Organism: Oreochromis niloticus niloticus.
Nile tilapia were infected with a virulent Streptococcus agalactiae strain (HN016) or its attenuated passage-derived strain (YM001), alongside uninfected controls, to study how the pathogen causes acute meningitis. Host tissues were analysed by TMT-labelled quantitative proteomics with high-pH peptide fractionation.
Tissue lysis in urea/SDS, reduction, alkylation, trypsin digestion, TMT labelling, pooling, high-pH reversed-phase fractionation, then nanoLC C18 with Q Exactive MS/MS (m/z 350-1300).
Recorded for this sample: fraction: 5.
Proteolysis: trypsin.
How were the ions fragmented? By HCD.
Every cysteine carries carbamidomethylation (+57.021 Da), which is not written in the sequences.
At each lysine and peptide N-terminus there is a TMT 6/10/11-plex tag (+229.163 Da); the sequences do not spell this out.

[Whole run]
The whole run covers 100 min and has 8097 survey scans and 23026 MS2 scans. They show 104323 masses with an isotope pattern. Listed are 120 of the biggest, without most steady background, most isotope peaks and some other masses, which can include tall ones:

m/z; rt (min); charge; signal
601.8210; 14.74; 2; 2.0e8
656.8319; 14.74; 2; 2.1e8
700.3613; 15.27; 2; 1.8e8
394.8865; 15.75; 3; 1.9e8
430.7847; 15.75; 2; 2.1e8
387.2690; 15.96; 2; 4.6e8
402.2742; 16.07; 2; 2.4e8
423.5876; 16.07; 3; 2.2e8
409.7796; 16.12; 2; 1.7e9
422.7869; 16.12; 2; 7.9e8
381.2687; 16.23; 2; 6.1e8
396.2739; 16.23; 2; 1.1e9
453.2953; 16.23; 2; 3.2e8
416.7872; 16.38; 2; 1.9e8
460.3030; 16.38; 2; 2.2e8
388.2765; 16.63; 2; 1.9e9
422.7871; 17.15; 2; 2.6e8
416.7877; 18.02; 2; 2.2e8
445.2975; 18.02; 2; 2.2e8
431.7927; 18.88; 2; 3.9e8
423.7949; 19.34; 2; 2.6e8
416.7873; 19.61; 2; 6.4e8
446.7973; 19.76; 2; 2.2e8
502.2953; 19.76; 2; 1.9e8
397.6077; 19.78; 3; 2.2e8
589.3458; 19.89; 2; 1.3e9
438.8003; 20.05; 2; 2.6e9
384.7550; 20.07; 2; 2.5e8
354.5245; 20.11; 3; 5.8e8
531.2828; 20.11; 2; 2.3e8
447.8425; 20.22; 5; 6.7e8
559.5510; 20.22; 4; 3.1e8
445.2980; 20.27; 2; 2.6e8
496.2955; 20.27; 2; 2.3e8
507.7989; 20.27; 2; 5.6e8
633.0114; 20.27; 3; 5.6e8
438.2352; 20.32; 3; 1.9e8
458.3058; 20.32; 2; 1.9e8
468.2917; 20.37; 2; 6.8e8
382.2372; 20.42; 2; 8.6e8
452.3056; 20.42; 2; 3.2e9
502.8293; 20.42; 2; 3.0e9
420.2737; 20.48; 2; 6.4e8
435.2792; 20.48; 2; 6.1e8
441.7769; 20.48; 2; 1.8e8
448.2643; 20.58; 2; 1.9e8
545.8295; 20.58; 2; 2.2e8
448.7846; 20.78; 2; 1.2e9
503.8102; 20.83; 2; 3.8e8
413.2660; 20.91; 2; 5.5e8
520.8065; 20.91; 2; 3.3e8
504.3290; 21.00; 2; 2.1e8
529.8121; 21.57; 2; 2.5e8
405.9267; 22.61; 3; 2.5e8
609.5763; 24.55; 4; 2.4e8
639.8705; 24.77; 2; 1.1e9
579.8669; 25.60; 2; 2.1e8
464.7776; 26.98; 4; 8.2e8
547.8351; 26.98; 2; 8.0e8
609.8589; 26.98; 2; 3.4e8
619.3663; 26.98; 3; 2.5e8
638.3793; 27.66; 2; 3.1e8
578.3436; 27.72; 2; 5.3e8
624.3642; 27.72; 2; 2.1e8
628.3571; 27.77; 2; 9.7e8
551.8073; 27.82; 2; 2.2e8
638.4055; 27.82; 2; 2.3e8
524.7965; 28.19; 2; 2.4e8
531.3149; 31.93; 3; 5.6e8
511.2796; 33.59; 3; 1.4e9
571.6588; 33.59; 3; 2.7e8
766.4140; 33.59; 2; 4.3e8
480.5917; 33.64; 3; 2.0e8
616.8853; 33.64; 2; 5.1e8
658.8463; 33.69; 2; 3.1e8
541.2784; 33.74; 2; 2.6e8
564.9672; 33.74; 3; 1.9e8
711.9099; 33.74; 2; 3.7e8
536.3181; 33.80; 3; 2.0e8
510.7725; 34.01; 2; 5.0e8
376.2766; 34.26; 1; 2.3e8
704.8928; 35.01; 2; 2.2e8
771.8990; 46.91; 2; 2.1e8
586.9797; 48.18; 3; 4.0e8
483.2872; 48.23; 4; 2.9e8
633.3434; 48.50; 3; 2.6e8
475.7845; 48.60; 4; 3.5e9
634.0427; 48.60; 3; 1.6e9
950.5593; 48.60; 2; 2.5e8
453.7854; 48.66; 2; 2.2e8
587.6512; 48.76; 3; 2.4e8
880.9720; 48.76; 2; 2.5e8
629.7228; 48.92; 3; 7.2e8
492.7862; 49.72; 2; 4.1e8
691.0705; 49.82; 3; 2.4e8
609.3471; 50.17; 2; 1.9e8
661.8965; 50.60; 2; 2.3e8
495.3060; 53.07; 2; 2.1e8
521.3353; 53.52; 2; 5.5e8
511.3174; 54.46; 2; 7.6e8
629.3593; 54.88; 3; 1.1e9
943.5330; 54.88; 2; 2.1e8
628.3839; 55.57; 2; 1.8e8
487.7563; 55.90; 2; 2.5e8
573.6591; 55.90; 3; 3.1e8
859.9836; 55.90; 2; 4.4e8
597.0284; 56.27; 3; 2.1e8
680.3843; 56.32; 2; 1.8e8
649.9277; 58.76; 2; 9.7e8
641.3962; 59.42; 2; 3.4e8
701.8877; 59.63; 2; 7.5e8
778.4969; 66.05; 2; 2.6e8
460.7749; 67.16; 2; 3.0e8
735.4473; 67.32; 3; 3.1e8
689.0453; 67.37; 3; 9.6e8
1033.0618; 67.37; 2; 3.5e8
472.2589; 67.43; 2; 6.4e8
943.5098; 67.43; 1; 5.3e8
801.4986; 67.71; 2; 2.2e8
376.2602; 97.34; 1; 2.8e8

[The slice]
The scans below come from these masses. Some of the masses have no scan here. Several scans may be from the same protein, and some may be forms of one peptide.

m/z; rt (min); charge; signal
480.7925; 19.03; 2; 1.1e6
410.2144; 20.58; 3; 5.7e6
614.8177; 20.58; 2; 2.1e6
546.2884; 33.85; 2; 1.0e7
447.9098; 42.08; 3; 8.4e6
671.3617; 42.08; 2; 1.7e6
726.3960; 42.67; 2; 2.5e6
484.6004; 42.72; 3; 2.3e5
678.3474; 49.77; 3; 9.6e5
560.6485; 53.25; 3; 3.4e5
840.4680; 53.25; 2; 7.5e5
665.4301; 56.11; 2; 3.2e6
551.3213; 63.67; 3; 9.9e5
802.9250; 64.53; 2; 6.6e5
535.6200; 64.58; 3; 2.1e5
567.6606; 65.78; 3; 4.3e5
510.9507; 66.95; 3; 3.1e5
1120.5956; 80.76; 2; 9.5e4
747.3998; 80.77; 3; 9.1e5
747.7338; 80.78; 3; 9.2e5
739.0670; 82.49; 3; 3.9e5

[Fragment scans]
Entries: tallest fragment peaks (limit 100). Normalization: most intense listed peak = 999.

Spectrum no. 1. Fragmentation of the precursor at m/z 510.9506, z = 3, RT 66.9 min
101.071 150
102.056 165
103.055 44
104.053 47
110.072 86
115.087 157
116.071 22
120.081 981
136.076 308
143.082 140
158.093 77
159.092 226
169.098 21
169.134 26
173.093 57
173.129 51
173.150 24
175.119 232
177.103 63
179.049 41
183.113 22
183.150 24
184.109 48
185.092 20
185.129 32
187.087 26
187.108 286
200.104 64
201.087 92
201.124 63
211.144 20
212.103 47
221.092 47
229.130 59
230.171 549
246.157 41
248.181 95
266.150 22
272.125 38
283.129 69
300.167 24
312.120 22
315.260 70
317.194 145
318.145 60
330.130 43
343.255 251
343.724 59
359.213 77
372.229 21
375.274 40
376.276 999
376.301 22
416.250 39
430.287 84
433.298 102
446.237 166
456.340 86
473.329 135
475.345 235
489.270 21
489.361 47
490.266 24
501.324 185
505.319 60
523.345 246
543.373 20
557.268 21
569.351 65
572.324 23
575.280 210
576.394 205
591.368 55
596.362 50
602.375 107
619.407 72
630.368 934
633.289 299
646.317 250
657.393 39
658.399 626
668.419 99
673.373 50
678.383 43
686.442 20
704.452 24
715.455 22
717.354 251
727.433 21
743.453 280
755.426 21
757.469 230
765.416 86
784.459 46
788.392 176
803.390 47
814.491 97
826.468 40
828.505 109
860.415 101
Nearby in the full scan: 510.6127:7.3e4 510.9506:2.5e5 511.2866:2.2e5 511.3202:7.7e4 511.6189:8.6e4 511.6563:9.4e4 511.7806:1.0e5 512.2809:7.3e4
Suggested sequence: ISAEIAAAEEAAR (very high)
What each peak is: y1 (175.119), y2 (246.157), y3 (317.194), y4 (446.237), y5 (575.280), y6 (646.317), y7 (717.354), y8 (788.392), b1 (343.255), b2 (430.287), b3 (501.324), b4 (630.368), b5 (743.453), b6 (814.491), y1-NH3 (158.093), y2-NH3 (229.130), y3-NH3 (300.167), y5-H2O (557.268), a1 (315.260), a3 (473.329), a4 (602.375), a5 (715.455), int. AAE (272.125), int. AEE-H2O (312.120), int. AEE (330.130), E immonium (102.056), intact tag (230.171)

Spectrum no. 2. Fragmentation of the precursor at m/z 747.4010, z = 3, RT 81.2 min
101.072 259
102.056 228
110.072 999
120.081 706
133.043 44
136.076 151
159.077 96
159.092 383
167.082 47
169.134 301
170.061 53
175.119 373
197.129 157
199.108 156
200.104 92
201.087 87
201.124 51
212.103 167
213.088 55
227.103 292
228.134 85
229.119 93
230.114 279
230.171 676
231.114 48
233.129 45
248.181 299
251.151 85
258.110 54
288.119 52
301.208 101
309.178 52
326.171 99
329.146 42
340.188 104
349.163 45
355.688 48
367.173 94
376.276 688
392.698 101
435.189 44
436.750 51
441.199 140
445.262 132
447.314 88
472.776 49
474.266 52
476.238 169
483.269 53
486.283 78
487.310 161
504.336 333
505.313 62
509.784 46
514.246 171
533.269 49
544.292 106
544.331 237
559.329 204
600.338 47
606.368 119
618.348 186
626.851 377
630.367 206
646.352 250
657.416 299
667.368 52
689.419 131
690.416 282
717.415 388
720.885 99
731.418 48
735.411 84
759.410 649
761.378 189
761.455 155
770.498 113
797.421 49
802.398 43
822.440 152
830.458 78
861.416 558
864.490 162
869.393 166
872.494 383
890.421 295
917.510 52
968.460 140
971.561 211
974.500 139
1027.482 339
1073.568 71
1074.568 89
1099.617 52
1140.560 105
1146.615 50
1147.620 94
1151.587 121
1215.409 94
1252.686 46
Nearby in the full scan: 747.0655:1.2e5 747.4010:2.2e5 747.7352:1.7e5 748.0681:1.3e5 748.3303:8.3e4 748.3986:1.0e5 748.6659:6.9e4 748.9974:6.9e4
Suggested sequence: FGPSVFTADAQEAWQK (high)
What each peak is: y1 (376.276), y2 (504.336), y3 (690.416), y4 (761.455), y6(2+) (509.784), b4 (618.348), b5 (717.415), b6 (864.490), b9 (1151.587), y2-NH3 (487.310), y5-H2O (872.494), y5-H2O(2+) (436.750), b4-H2O (600.338), a5 (689.419), int. ADA (258.110), int. TAD (288.119), int. AQE (329.146), int. FTAD (435.189), Q immonium (101.072), E immonium (102.056), F immonium (120.081), W immonium (159.092), intact tag (230.171)

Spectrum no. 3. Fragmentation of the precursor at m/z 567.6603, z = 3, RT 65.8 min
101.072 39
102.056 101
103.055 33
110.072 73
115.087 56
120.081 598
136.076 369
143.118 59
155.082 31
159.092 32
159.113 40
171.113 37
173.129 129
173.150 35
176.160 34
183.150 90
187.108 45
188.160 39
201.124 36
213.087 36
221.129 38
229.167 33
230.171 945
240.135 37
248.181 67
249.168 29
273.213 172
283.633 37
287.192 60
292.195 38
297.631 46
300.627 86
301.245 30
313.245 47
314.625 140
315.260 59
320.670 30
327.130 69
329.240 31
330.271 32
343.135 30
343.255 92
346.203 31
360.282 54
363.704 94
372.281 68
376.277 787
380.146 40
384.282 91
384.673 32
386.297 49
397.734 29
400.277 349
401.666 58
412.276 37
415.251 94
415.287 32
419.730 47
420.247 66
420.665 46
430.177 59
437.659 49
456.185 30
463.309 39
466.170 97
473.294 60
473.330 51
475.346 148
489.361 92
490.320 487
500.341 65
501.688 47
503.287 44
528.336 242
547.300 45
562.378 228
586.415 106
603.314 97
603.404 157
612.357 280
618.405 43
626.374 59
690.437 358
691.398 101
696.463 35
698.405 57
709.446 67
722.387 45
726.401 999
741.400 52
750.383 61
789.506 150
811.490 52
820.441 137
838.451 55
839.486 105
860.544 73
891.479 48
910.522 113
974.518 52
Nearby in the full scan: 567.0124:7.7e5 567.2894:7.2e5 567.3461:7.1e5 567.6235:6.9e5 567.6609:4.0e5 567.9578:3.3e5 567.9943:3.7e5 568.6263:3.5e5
Suggested sequence: GLPDNVAN(deam)SLNK (high)
What each peak is: y1 (376.277), y2 (490.320), y3 (603.404), y4 (690.437), b1 (287.192), b2 (400.277), b4 (612.357), b5 (726.401), y2-NH3 (473.294), a2 (372.281), a5 (698.405), int. PDN (327.130), intact tag (230.171)

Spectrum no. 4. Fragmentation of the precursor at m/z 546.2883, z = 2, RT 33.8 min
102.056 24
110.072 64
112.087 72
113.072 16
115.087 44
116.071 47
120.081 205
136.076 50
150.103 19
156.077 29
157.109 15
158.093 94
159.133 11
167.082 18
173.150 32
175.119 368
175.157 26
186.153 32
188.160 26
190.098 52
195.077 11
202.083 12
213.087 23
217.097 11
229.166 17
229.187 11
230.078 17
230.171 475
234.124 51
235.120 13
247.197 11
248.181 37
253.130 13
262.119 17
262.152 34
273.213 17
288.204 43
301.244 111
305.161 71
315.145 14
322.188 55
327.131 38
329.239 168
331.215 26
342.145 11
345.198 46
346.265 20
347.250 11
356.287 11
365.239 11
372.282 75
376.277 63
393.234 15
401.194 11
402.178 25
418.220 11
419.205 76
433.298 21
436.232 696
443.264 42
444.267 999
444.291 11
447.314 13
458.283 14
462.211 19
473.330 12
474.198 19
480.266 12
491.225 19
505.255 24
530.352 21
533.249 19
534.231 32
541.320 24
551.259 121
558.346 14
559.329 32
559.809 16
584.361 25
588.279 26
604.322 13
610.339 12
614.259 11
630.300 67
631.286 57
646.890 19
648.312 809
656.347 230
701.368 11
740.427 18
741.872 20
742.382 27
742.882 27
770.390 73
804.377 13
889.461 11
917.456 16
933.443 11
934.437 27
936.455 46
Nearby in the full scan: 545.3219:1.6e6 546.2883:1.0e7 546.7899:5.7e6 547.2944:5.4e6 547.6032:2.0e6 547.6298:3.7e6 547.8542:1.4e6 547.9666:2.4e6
Suggested sequence: VDPDNFR (very high)
What each peak is: y1 (175.119), y2 (322.188), y3 (436.232), y4 (551.259), y5 (648.312), b1 (329.239), b2 (444.267), b3 (541.320), b4 (656.347), b5 (770.390), b6 (917.456), y1-H2O (157.109), y1-NH3 (158.093), y2-NH3 (305.161), y3-H2O (418.220), y3-NH3 (419.205), y4-H2O (533.249), y4-NH3 (534.231), y5-H2O (630.300), y5-NH3 (631.286), a1 (301.244), a6 (889.461), int. DN-CO (202.083), int. DP (213.087), int. DN (230.078), int. NF-CO (234.124), int. NF (262.119), int. PDN (327.131), int. PDNF (474.198), R-NH3 immonium (112.087), F immonium (120.081), intact tag (230.171)

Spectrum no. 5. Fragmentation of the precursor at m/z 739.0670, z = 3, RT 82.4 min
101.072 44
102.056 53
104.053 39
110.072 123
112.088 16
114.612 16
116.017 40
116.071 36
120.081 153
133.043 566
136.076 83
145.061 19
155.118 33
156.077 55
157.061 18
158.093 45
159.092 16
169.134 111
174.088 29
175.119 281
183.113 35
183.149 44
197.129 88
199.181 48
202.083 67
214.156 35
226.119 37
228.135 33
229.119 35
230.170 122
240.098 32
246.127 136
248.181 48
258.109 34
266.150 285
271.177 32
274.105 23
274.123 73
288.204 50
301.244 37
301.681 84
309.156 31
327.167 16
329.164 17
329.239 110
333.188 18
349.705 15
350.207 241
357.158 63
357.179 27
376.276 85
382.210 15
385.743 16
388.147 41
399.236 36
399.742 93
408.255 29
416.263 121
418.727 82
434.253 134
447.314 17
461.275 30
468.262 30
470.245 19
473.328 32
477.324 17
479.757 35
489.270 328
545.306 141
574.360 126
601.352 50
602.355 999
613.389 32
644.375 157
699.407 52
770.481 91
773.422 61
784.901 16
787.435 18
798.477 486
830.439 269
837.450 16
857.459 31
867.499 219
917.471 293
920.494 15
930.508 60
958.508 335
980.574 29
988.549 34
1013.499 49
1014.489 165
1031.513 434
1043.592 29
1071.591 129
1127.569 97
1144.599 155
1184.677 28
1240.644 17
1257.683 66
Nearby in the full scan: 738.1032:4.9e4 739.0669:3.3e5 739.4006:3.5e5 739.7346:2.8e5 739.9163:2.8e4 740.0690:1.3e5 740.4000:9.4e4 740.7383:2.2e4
Suggested sequence: VCLPVCLLNSGEVEQLR (very high)
What each peak is: y1 (175.119), y2 (288.204), y3 (416.263), y4 (545.306), y5 (644.375), y6 (773.422), y7 (830.439), y8 (917.471), y9 (1031.513), y10 (1144.599), y11 (1257.683), b1 (329.239), b2 (489.270), b3 (602.355), b4 (699.407), b5 (798.477), b6 (958.508), b7 (1071.591), b8 (1184.677), y1-NH3 (158.093), y2-NH3 (271.177), y3-NH3 (399.236), y9-H2O (1013.499), y9-NH3 (1014.489), y10-NH3 (1127.569), a1 (301.244), a2 (461.275), a3 (574.360), a5 (770.481), a6 (930.508), a7 (1043.592), int. SG (145.061), int. PV-CO (169.134), int. NS-CO (174.088), int. PV (197.129), int. NS (202.083), int. LN (228.135), int. EV (229.119), int. EQ-H2O (240.098), int. CL-CO (246.127), int. EQ (258.109), int. SGE (274.105), int. CL (274.123), int. PVC (357.158), int. VEQ (357.179), int. NSGE (388.147), int. CLPV (470.245), Q immonium (101.072), E immonium (102.056), R-NH3 immonium (112.088), C(cam) immonium (133.043), intact tag (230.170)

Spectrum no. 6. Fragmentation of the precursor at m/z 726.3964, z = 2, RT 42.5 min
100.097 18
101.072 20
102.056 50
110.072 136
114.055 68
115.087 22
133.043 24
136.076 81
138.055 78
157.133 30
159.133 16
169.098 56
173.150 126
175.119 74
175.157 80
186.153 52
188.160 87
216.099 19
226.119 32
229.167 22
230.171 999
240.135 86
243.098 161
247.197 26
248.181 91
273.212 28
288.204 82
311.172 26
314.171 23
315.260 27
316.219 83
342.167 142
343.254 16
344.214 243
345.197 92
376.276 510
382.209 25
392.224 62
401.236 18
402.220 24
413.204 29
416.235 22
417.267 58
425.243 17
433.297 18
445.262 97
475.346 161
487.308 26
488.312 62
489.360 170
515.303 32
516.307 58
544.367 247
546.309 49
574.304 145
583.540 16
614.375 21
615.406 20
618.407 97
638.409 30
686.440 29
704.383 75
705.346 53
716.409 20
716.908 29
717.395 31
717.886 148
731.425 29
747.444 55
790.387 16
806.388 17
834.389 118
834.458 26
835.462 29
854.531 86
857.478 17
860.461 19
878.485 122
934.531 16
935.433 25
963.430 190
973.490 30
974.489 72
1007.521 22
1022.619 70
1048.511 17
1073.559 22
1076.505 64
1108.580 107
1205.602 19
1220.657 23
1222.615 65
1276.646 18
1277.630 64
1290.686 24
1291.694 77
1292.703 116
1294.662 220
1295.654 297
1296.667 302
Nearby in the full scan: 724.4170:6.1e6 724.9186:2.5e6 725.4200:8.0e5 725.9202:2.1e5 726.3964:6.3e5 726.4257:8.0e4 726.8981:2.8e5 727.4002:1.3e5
Suggested sequence: NTEMEELK (very high)
What each peak is: y1 (376.276), y2 (489.360), y3 (618.407), y4 (747.444), y5 (878.485), y6 (1007.521), y7 (1108.580), b1 (344.214), b2 (445.262), b3 (574.304), b4 (705.346), b5 (834.389), b6 (963.430), b7 (1076.505), a1 (316.219), a2 (417.267), a3 (546.309), a5 (806.388), a6 (935.433), prec-H2O(2+) (717.395), prec-NH3(2+) (717.886), E immonium (102.056), intact tag (230.171)

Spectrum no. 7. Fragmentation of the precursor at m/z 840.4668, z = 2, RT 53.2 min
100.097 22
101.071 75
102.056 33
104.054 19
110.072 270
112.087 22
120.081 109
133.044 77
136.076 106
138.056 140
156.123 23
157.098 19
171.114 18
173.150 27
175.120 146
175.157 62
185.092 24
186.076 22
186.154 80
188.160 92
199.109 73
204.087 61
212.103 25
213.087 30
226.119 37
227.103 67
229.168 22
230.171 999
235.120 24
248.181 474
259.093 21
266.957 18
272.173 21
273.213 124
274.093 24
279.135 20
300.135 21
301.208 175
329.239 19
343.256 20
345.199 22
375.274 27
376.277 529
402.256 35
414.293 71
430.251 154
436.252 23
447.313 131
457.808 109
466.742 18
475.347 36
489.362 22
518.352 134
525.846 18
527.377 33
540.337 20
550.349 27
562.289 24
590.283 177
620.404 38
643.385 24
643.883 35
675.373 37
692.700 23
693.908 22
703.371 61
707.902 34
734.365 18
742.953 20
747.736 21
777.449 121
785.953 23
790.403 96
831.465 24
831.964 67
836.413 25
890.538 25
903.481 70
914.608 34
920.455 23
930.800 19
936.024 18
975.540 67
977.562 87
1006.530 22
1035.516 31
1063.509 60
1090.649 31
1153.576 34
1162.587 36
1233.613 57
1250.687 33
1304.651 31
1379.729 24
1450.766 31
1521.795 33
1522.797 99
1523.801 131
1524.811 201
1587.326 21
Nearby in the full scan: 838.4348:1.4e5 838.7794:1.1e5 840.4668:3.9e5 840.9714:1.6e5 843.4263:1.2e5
Suggested sequence: AECISLCVAAK (very high)
What each peak is: y1 (376.277), y2 (447.313), y3 (518.352), y5 (777.449), y6 (890.538), y7 (977.562), y8 (1090.649), y9 (1250.687), y10 (1379.729), b1 (301.208), b2 (430.251), b3 (590.283), b4 (703.371), b5 (790.403), b6 (903.481), b7 (1063.509), b8 (1162.587), b9 (1233.613), b10 (1304.651), a1 (273.213), a2 (402.256), a3 (562.289), a4 (675.373), a7 (1035.516), prec-H2O(2+) (831.465), prec-NH3(2+) (831.964), E immonium (102.056), C(cam) immonium (133.044), intact tag (230.171)

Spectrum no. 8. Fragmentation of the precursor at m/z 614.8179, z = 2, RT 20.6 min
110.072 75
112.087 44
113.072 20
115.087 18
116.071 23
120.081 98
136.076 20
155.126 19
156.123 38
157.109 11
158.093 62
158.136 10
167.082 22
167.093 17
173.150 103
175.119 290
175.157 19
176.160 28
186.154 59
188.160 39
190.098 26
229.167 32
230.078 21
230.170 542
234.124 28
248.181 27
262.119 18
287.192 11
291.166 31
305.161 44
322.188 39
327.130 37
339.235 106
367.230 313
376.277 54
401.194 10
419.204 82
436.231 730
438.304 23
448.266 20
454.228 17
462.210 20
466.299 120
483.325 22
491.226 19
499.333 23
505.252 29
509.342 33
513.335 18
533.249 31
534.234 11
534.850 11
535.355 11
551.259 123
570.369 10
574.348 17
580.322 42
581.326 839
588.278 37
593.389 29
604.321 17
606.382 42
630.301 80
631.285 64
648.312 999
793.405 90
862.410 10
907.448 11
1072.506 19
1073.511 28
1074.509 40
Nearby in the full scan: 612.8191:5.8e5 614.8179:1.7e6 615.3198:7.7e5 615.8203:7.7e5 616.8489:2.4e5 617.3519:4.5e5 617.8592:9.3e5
Against scan 4, the neutral mass is about 137.06 Da heavier. Recurring here: that scan's y1, y2, y3, y4 and y5. Moved by the same mass: scan 4's b1 to 466.299 (b2 here), b2 to 581.326 (b3 here), b4 to 793.405 (b5 here), b5 to 907.448 (b6 here).
Suggested sequence: HVDPDNFR (very high)
What each peak is: y1 (175.119), y2 (322.188), y3 (436.231), y4 (551.259), y5 (648.312), y7 (862.410), b1 (367.230), b2 (466.299), b3 (581.326), b5 (793.405), b6 (907.448), b6(2+) (454.228), y1-H2O (157.109), y1-NH3 (158.093), y2-NH3 (305.161), y3-NH3 (419.204), y4-H2O (533.249), y4-NH3 (534.234), y5-H2O (630.301), y5-NH3 (631.285), a1 (339.235), a2 (438.304), int. DN (230.078), int. NF-CO (234.124), int. NF (262.119), int. PDN (327.130), H immonium (110.072), R-NH3 immonium (112.087), F immonium (120.081), intact tag (230.170)

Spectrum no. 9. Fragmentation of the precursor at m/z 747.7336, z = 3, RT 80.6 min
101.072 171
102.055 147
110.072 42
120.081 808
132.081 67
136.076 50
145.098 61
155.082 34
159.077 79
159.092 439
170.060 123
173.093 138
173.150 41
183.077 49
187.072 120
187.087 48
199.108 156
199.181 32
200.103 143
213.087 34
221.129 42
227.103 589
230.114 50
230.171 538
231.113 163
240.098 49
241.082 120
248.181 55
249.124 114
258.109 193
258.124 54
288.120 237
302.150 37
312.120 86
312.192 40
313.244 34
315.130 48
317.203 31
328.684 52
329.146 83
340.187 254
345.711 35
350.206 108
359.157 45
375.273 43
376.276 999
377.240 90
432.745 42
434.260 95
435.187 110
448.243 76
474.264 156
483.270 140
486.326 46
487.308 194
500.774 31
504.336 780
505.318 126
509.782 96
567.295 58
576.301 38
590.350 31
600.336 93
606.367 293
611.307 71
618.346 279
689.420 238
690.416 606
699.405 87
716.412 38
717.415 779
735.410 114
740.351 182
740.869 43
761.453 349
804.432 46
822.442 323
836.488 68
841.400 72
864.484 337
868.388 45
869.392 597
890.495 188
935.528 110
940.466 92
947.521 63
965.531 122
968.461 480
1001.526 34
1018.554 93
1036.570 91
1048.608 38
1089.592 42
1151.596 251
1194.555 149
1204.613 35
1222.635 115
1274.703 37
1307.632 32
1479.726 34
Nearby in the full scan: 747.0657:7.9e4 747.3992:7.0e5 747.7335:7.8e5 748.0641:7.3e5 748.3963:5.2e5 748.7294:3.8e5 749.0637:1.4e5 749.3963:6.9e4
Suggested sequence: FGPSVFTADAQEAWQK picked at isotope +1 (very high)
What each peak is: y1 (376.276), y2 (504.336), y3 (690.416), y3(2+) (345.711), y4 (761.453), y5 (890.495), y6 (1018.554), y6(2+) (509.782), y7 (1089.592), y8 (1204.613), b1 (377.240), b2 (434.260), b4 (618.346), b5 (717.415), b6 (864.484), b7 (965.531), b8 (1036.570), b9 (1151.596), b10 (1222.635), b12 (1479.726), y2-H2O (486.326), y2-NH3 (487.308), y6-NH3 (1001.526), y6-H2O(2+) (500.774), b4-H2O (600.336), b5-H2O (699.405), b7-H2O (947.521), a4 (590.350), a5 (689.420), a6 (836.488), int. TA-CO (145.098), int. GP (155.082), int. AD-CO (159.077), int. TA (173.093), int. AD (187.072), int. AQ (200.103), int. FT-CO (221.129), int. QE-CO (230.114), int. FT-H2O (231.113), int. QE-H2O (240.098), int. FT (249.124), int. QE (258.109), int. AW (258.124), int. TAD (288.120), int. DAQ (315.130), int. AQE (329.146), int. TADA (359.157), int. FTAD (435.187), Q immonium (101.072), E immonium (102.055), F immonium (120.081), W immonium (159.092), intact tag (230.171)

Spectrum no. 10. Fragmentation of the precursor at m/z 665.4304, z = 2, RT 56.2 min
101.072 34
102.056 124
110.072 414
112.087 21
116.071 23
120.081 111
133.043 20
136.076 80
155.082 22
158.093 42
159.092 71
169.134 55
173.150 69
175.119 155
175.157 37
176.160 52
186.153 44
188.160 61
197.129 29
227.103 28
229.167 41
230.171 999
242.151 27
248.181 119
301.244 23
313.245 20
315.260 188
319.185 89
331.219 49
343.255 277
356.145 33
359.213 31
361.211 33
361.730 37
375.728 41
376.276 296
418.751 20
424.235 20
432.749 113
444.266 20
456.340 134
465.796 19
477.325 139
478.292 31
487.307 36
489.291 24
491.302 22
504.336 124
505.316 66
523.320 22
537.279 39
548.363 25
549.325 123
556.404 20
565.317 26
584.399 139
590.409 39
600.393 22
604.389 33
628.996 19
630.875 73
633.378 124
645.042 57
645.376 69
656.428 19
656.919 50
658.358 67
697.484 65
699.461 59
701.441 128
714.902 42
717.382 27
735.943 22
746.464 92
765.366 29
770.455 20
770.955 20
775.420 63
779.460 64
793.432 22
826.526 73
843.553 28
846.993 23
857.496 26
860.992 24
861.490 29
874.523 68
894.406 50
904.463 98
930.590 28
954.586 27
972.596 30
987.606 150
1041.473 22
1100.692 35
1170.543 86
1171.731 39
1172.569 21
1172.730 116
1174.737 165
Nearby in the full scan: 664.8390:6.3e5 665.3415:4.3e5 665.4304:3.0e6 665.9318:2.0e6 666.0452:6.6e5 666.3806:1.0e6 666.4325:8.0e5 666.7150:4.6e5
Suggested sequence: ILQLEQK (high)
What each peak is: y1 (376.276), y2 (504.336), y3 (633.378), y4 (746.464), y5 (874.523), y6 (987.606), b1 (343.255), b2 (456.340), b3 (584.399), b4 (697.484), b5 (826.526), b6 (954.586), y2-NH3 (487.307), y5-NH3 (857.496), a1 (315.260), a3 (556.404), prec-H2O(2+) (656.428), prec-NH3(2+) (656.919), Q immonium (101.072), E immonium (102.056), intact tag (230.171)

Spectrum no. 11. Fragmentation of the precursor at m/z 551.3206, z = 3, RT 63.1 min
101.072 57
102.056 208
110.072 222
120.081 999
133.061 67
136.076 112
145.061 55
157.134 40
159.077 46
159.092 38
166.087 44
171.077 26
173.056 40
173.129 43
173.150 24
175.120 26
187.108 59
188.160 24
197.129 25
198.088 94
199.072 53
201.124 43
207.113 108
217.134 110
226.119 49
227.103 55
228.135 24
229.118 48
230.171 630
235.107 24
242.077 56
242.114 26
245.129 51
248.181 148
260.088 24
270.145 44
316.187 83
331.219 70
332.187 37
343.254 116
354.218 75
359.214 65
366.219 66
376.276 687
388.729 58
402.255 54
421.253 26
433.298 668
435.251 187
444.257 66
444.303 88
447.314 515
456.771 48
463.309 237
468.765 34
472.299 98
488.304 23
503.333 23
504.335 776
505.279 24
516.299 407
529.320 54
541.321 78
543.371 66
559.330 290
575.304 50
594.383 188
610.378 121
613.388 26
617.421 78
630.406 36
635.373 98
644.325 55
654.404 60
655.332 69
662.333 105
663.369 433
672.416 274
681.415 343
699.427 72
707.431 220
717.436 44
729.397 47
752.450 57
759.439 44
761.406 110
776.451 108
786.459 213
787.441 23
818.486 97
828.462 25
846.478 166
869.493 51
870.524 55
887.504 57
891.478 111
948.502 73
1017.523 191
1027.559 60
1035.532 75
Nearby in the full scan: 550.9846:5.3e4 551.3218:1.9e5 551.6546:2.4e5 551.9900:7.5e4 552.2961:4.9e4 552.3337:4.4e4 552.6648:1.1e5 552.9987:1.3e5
Suggested sequence: TANFLDGSIAGK (very high)
What each peak is: y1 (376.276), y2 (433.298), y3 (504.335), y4 (617.421), b1 (331.219), b2 (402.255), b3 (516.299), b4 (663.369), b5 (776.451), b6 (891.478), b7 (948.502), b8 (1035.532), b8-H2O (1017.523), a3 (488.304), a4 (635.373), int. DGS-H2O (242.077), int. DGS (260.088), F immonium (120.081), intact tag (230.171)

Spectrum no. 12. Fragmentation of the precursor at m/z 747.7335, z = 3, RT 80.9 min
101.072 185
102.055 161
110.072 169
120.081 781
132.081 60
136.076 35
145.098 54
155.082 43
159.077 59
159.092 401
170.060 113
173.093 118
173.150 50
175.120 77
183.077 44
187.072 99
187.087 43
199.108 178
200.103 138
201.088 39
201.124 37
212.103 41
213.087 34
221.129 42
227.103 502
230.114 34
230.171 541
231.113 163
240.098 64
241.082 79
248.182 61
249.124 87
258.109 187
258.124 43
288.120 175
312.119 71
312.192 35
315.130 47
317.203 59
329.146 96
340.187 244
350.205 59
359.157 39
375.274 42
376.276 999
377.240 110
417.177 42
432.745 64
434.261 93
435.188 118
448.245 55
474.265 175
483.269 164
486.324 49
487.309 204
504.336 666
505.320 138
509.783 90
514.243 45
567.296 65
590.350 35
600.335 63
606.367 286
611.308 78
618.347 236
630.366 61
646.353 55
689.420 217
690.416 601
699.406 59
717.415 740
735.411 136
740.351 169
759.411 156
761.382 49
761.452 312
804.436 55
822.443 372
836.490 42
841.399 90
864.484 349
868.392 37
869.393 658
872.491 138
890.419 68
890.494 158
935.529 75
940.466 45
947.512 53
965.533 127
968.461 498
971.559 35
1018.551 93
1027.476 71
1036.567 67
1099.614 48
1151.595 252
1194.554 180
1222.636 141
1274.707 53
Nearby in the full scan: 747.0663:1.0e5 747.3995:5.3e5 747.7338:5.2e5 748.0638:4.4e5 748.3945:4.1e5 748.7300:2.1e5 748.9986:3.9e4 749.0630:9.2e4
Suggested sequence: FGPSVFTADAQEAWQK picked at isotope +1 (very high)
What each peak is: y1 (376.276), y2 (504.336), y3 (690.416), y4 (761.452), y5 (890.494), y6 (1018.551), y6(2+) (509.783), b1 (377.240), b2 (434.261), b4 (618.347), b5 (717.415), b6 (864.484), b7 (965.533), b8 (1036.567), b9 (1151.595), b10 (1222.636), y2-H2O (486.324), y2-NH3 (487.309), y5-H2O (872.491), b4-H2O (600.335), b5-H2O (699.406), a4 (590.350), a5 (689.420), a6 (836.490), int. TA-CO (145.098), int. GP (155.082), int. AD-CO (159.077), int. TA (173.093), int. EA-H2O (183.077), int. AD (187.072), int. AQ (200.103), int. EA (201.088), int. FT-CO (221.129), int. QE-CO (230.114), int. FT-H2O (231.113), int. QE-H2O (240.098), int. FT (249.124), int. QE (258.109), int. AW (258.124), int. TAD (288.120), int. DAQ (315.130), int. AQE (329.146), int. TADA (359.157), int. FTAD (435.188), Q immonium (101.072), E immonium (102.055), F immonium (120.081), W immonium (159.092), intact tag (230.171)

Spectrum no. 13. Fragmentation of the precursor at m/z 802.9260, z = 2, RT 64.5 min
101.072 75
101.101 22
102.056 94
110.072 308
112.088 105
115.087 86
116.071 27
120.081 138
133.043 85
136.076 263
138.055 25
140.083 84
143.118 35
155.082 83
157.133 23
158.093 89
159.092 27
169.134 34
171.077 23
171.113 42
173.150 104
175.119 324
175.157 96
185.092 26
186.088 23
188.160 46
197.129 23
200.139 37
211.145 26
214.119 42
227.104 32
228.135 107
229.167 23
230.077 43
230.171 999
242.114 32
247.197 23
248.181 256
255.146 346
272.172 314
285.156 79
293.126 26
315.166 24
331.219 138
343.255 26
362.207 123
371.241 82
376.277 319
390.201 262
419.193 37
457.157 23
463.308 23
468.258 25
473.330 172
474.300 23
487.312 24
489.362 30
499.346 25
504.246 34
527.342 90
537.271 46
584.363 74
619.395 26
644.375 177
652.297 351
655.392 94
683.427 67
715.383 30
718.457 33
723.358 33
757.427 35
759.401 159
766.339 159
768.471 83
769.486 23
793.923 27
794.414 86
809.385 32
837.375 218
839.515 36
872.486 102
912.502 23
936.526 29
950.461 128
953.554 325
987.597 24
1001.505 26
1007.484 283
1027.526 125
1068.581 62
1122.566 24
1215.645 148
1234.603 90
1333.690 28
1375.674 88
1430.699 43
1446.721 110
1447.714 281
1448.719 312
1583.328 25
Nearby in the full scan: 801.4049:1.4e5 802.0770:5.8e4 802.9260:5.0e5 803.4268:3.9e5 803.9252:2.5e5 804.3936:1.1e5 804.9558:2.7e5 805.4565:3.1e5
Suggested sequence: CFDNALGINVPR (very high)
What each peak is: y1 (175.119), y2 (272.172), y3 (371.241), y6 (655.392), y7 (768.471), y8 (839.515), y9 (953.554), y10 (1068.581), y11 (1215.645), b1 (390.201), b2 (537.271), b3 (652.297), b4 (766.339), b5 (837.375), b6 (950.461), b7 (1007.484), b9 (1234.603), b10 (1333.690), y1-NH3 (158.093), y2-NH3 (255.146), y4-NH3 (468.258), y9-NH3 (936.526), a1 (362.207), a5 (809.385), prec-H2O(2+) (793.923), prec-NH3(2+) (794.414), int. GIN (285.156), R-NH3 immonium (112.088), F immonium (120.081), C(cam) immonium (133.043), intact tag (230.171)

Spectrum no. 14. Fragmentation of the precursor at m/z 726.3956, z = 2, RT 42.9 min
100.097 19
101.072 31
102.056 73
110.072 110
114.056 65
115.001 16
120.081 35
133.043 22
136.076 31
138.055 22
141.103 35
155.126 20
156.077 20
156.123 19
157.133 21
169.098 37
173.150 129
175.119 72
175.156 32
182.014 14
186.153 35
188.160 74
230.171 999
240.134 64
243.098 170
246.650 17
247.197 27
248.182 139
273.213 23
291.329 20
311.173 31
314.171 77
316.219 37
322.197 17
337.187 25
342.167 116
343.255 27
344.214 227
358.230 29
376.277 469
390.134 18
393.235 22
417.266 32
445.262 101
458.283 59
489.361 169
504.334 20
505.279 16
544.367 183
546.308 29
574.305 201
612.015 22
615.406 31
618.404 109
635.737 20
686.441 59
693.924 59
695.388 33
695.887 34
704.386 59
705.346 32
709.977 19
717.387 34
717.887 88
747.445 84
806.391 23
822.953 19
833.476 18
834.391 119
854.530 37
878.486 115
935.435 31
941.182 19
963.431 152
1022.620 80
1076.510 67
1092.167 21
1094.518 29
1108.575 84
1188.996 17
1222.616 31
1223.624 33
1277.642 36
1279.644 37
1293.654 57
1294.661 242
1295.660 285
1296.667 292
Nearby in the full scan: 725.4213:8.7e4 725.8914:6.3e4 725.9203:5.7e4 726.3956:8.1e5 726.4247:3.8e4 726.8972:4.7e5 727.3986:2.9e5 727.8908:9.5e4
The same precursor as scan 6 and at about the same time. Recurring here: scan 6's b6, b7, y1, y2, y3, y4, y5 and y7.
Suggested sequence: NTEMEELK (very high)
What each peak is: y1 (376.277), y2 (489.361), y3 (618.404), y4 (747.445), y5 (878.486), y7 (1108.575), b1 (344.214), b2 (445.262), b3 (574.305), b4 (705.346), b5 (834.391), b6 (963.431), b7 (1076.510), a1 (316.219), a2 (417.266), a3 (546.308), a5 (806.391), a6 (935.435), prec-H2O(2+) (717.387), prec-NH3(2+) (717.887), int. EME (390.134), E immonium (102.056), intact tag (230.171)

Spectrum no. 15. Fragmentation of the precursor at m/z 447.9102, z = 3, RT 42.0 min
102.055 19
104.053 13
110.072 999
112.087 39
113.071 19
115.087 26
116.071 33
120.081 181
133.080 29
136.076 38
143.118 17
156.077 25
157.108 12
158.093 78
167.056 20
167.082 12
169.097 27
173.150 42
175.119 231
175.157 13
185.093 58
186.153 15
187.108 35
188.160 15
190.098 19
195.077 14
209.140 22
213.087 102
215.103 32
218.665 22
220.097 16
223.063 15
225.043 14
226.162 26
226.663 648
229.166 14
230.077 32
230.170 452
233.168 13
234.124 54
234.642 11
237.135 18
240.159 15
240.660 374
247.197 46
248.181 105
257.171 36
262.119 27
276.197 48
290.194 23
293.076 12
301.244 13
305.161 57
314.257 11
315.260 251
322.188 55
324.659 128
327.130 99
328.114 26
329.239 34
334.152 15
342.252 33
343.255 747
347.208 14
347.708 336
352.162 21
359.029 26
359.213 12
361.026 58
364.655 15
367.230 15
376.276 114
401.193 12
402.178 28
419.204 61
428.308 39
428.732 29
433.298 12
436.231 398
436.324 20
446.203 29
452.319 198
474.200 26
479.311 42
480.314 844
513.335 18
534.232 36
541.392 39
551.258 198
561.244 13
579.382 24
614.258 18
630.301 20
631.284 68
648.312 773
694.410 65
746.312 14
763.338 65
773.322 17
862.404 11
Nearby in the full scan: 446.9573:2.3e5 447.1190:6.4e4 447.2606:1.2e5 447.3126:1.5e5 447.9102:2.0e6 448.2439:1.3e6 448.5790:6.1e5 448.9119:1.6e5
Compared with scan 8, this peptide measures about 113.09 Da heavier. The peaks in common include that scan's y1, y2, y3, y4, y5 and y7. Shifted by that mass: that scan's b1 to 480.314 (b2 here), b2 to 579.382 (b3 here), b3 to 694.410 (b4 here).
Suggested sequence: LHVDPDNFR (very high)
What each peak is: y1 (175.119), y2 (322.188), y3 (436.231), y4 (551.258), y5 (648.312), y5(2+) (324.659), y6 (763.338), y7 (862.404), b1 (343.255), b2 (480.314), b2(2+) (240.660), b3 (579.382), b3(2+) (290.194), b4 (694.410), b4(2+) (347.708), y1-H2O (157.108), y1-NH3 (158.093), y2-NH3 (305.161), y3-NH3 (419.204), y4-NH3 (534.232), y5-H2O (630.301), y5-NH3 (631.284), y6-NH3 (746.312), a1 (315.260), a2 (452.319), int. DP-CO (185.093), int. VD-CO (187.108), int. HV-CO (209.140), int. DP (213.087), int. VD (215.103), int. DN (230.077), int. NF-CO (234.124), int. HV (237.135), int. NF (262.119), int. PDN (327.130), int. DPD (328.114), int. HVD (352.162), int. PDNF (474.200), H immonium (110.072), R-NH3 immonium (112.087), F immonium (120.081), intact tag (230.170)

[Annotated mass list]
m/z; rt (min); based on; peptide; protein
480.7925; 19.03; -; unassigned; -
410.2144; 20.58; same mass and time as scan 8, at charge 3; HVDPDNFR; HBE1 (or a close relative)
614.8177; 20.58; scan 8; HVDPDNFR; HBE1 (or a close relative)
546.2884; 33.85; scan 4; VDPDNFR; HBE1 (or a close relative)
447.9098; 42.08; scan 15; LHVDPDNFR; HBE1 (or a close relative)
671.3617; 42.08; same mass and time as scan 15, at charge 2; LHVDPDNFR; HBE1 (or a close relative)
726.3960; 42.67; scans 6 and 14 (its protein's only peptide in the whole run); NTEMEELK; E3 ubiquitin-protein ligase TRIM39 (A0A669CG18) (rests on one peptide)
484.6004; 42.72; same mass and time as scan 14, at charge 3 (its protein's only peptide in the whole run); NTEMEELK; E3 ubiquitin-protein ligase TRIM39 (A0A669CG18) (rests on one peptide)
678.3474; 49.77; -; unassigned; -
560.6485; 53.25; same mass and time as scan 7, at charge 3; AECISLCVAAK; HBE1 (or a close relative)
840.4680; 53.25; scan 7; AECISLCVAAK; HBE1 (or a close relative)
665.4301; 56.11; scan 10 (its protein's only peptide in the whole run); ILQLEQK; Complement C1q-like protein 3 (I3JLX3) (rests on one peptide)
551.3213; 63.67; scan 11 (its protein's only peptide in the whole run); TANFLDGSIAGK; GALM (rests on one peptide)
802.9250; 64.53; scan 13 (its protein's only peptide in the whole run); CFDNALGINVPR; UGP2 (rests on one peptide)
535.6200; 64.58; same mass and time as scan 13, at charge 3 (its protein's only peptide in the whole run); CFDNALGINVPR; UGP2 (rests on one peptide)
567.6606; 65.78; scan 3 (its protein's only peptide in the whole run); GLPDNVAN(deam)SLNK; UGP2 (rests on one peptide)
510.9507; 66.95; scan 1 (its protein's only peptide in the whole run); ISAEIAAAEEAAR; smarce1 (rests on one peptide)
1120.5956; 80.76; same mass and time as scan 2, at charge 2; FGPSVFTADAQEAWQK; HBE1 (or a close relative)
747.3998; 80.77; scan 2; FGPSVFTADAQEAWQK; HBE1 (or a close relative)
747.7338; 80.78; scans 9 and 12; FGPSVFTADAQEAWQK picked at isotope +1; HBE1 (or a close relative)
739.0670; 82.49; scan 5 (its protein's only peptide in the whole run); VCLPVCLLNSGEVEQLR; GNA13 (rests on one peptide)

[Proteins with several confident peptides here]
- Scans 2, 4, 7, 8, 9, 12 and 15: 5 peptides of Hemoglobin subunit epsilon 1 (HBE1, A0A669DNM1). These scans cover residues 97-105 and 108-134 of its 148 residues.
- Scans 3 and 13: 2 peptides of UTP--glucose-1-phosphate uridylyltransferase (UGP2, A0A669EL80). These scans cover residues 105-116 and 387-398 of its 517 residues.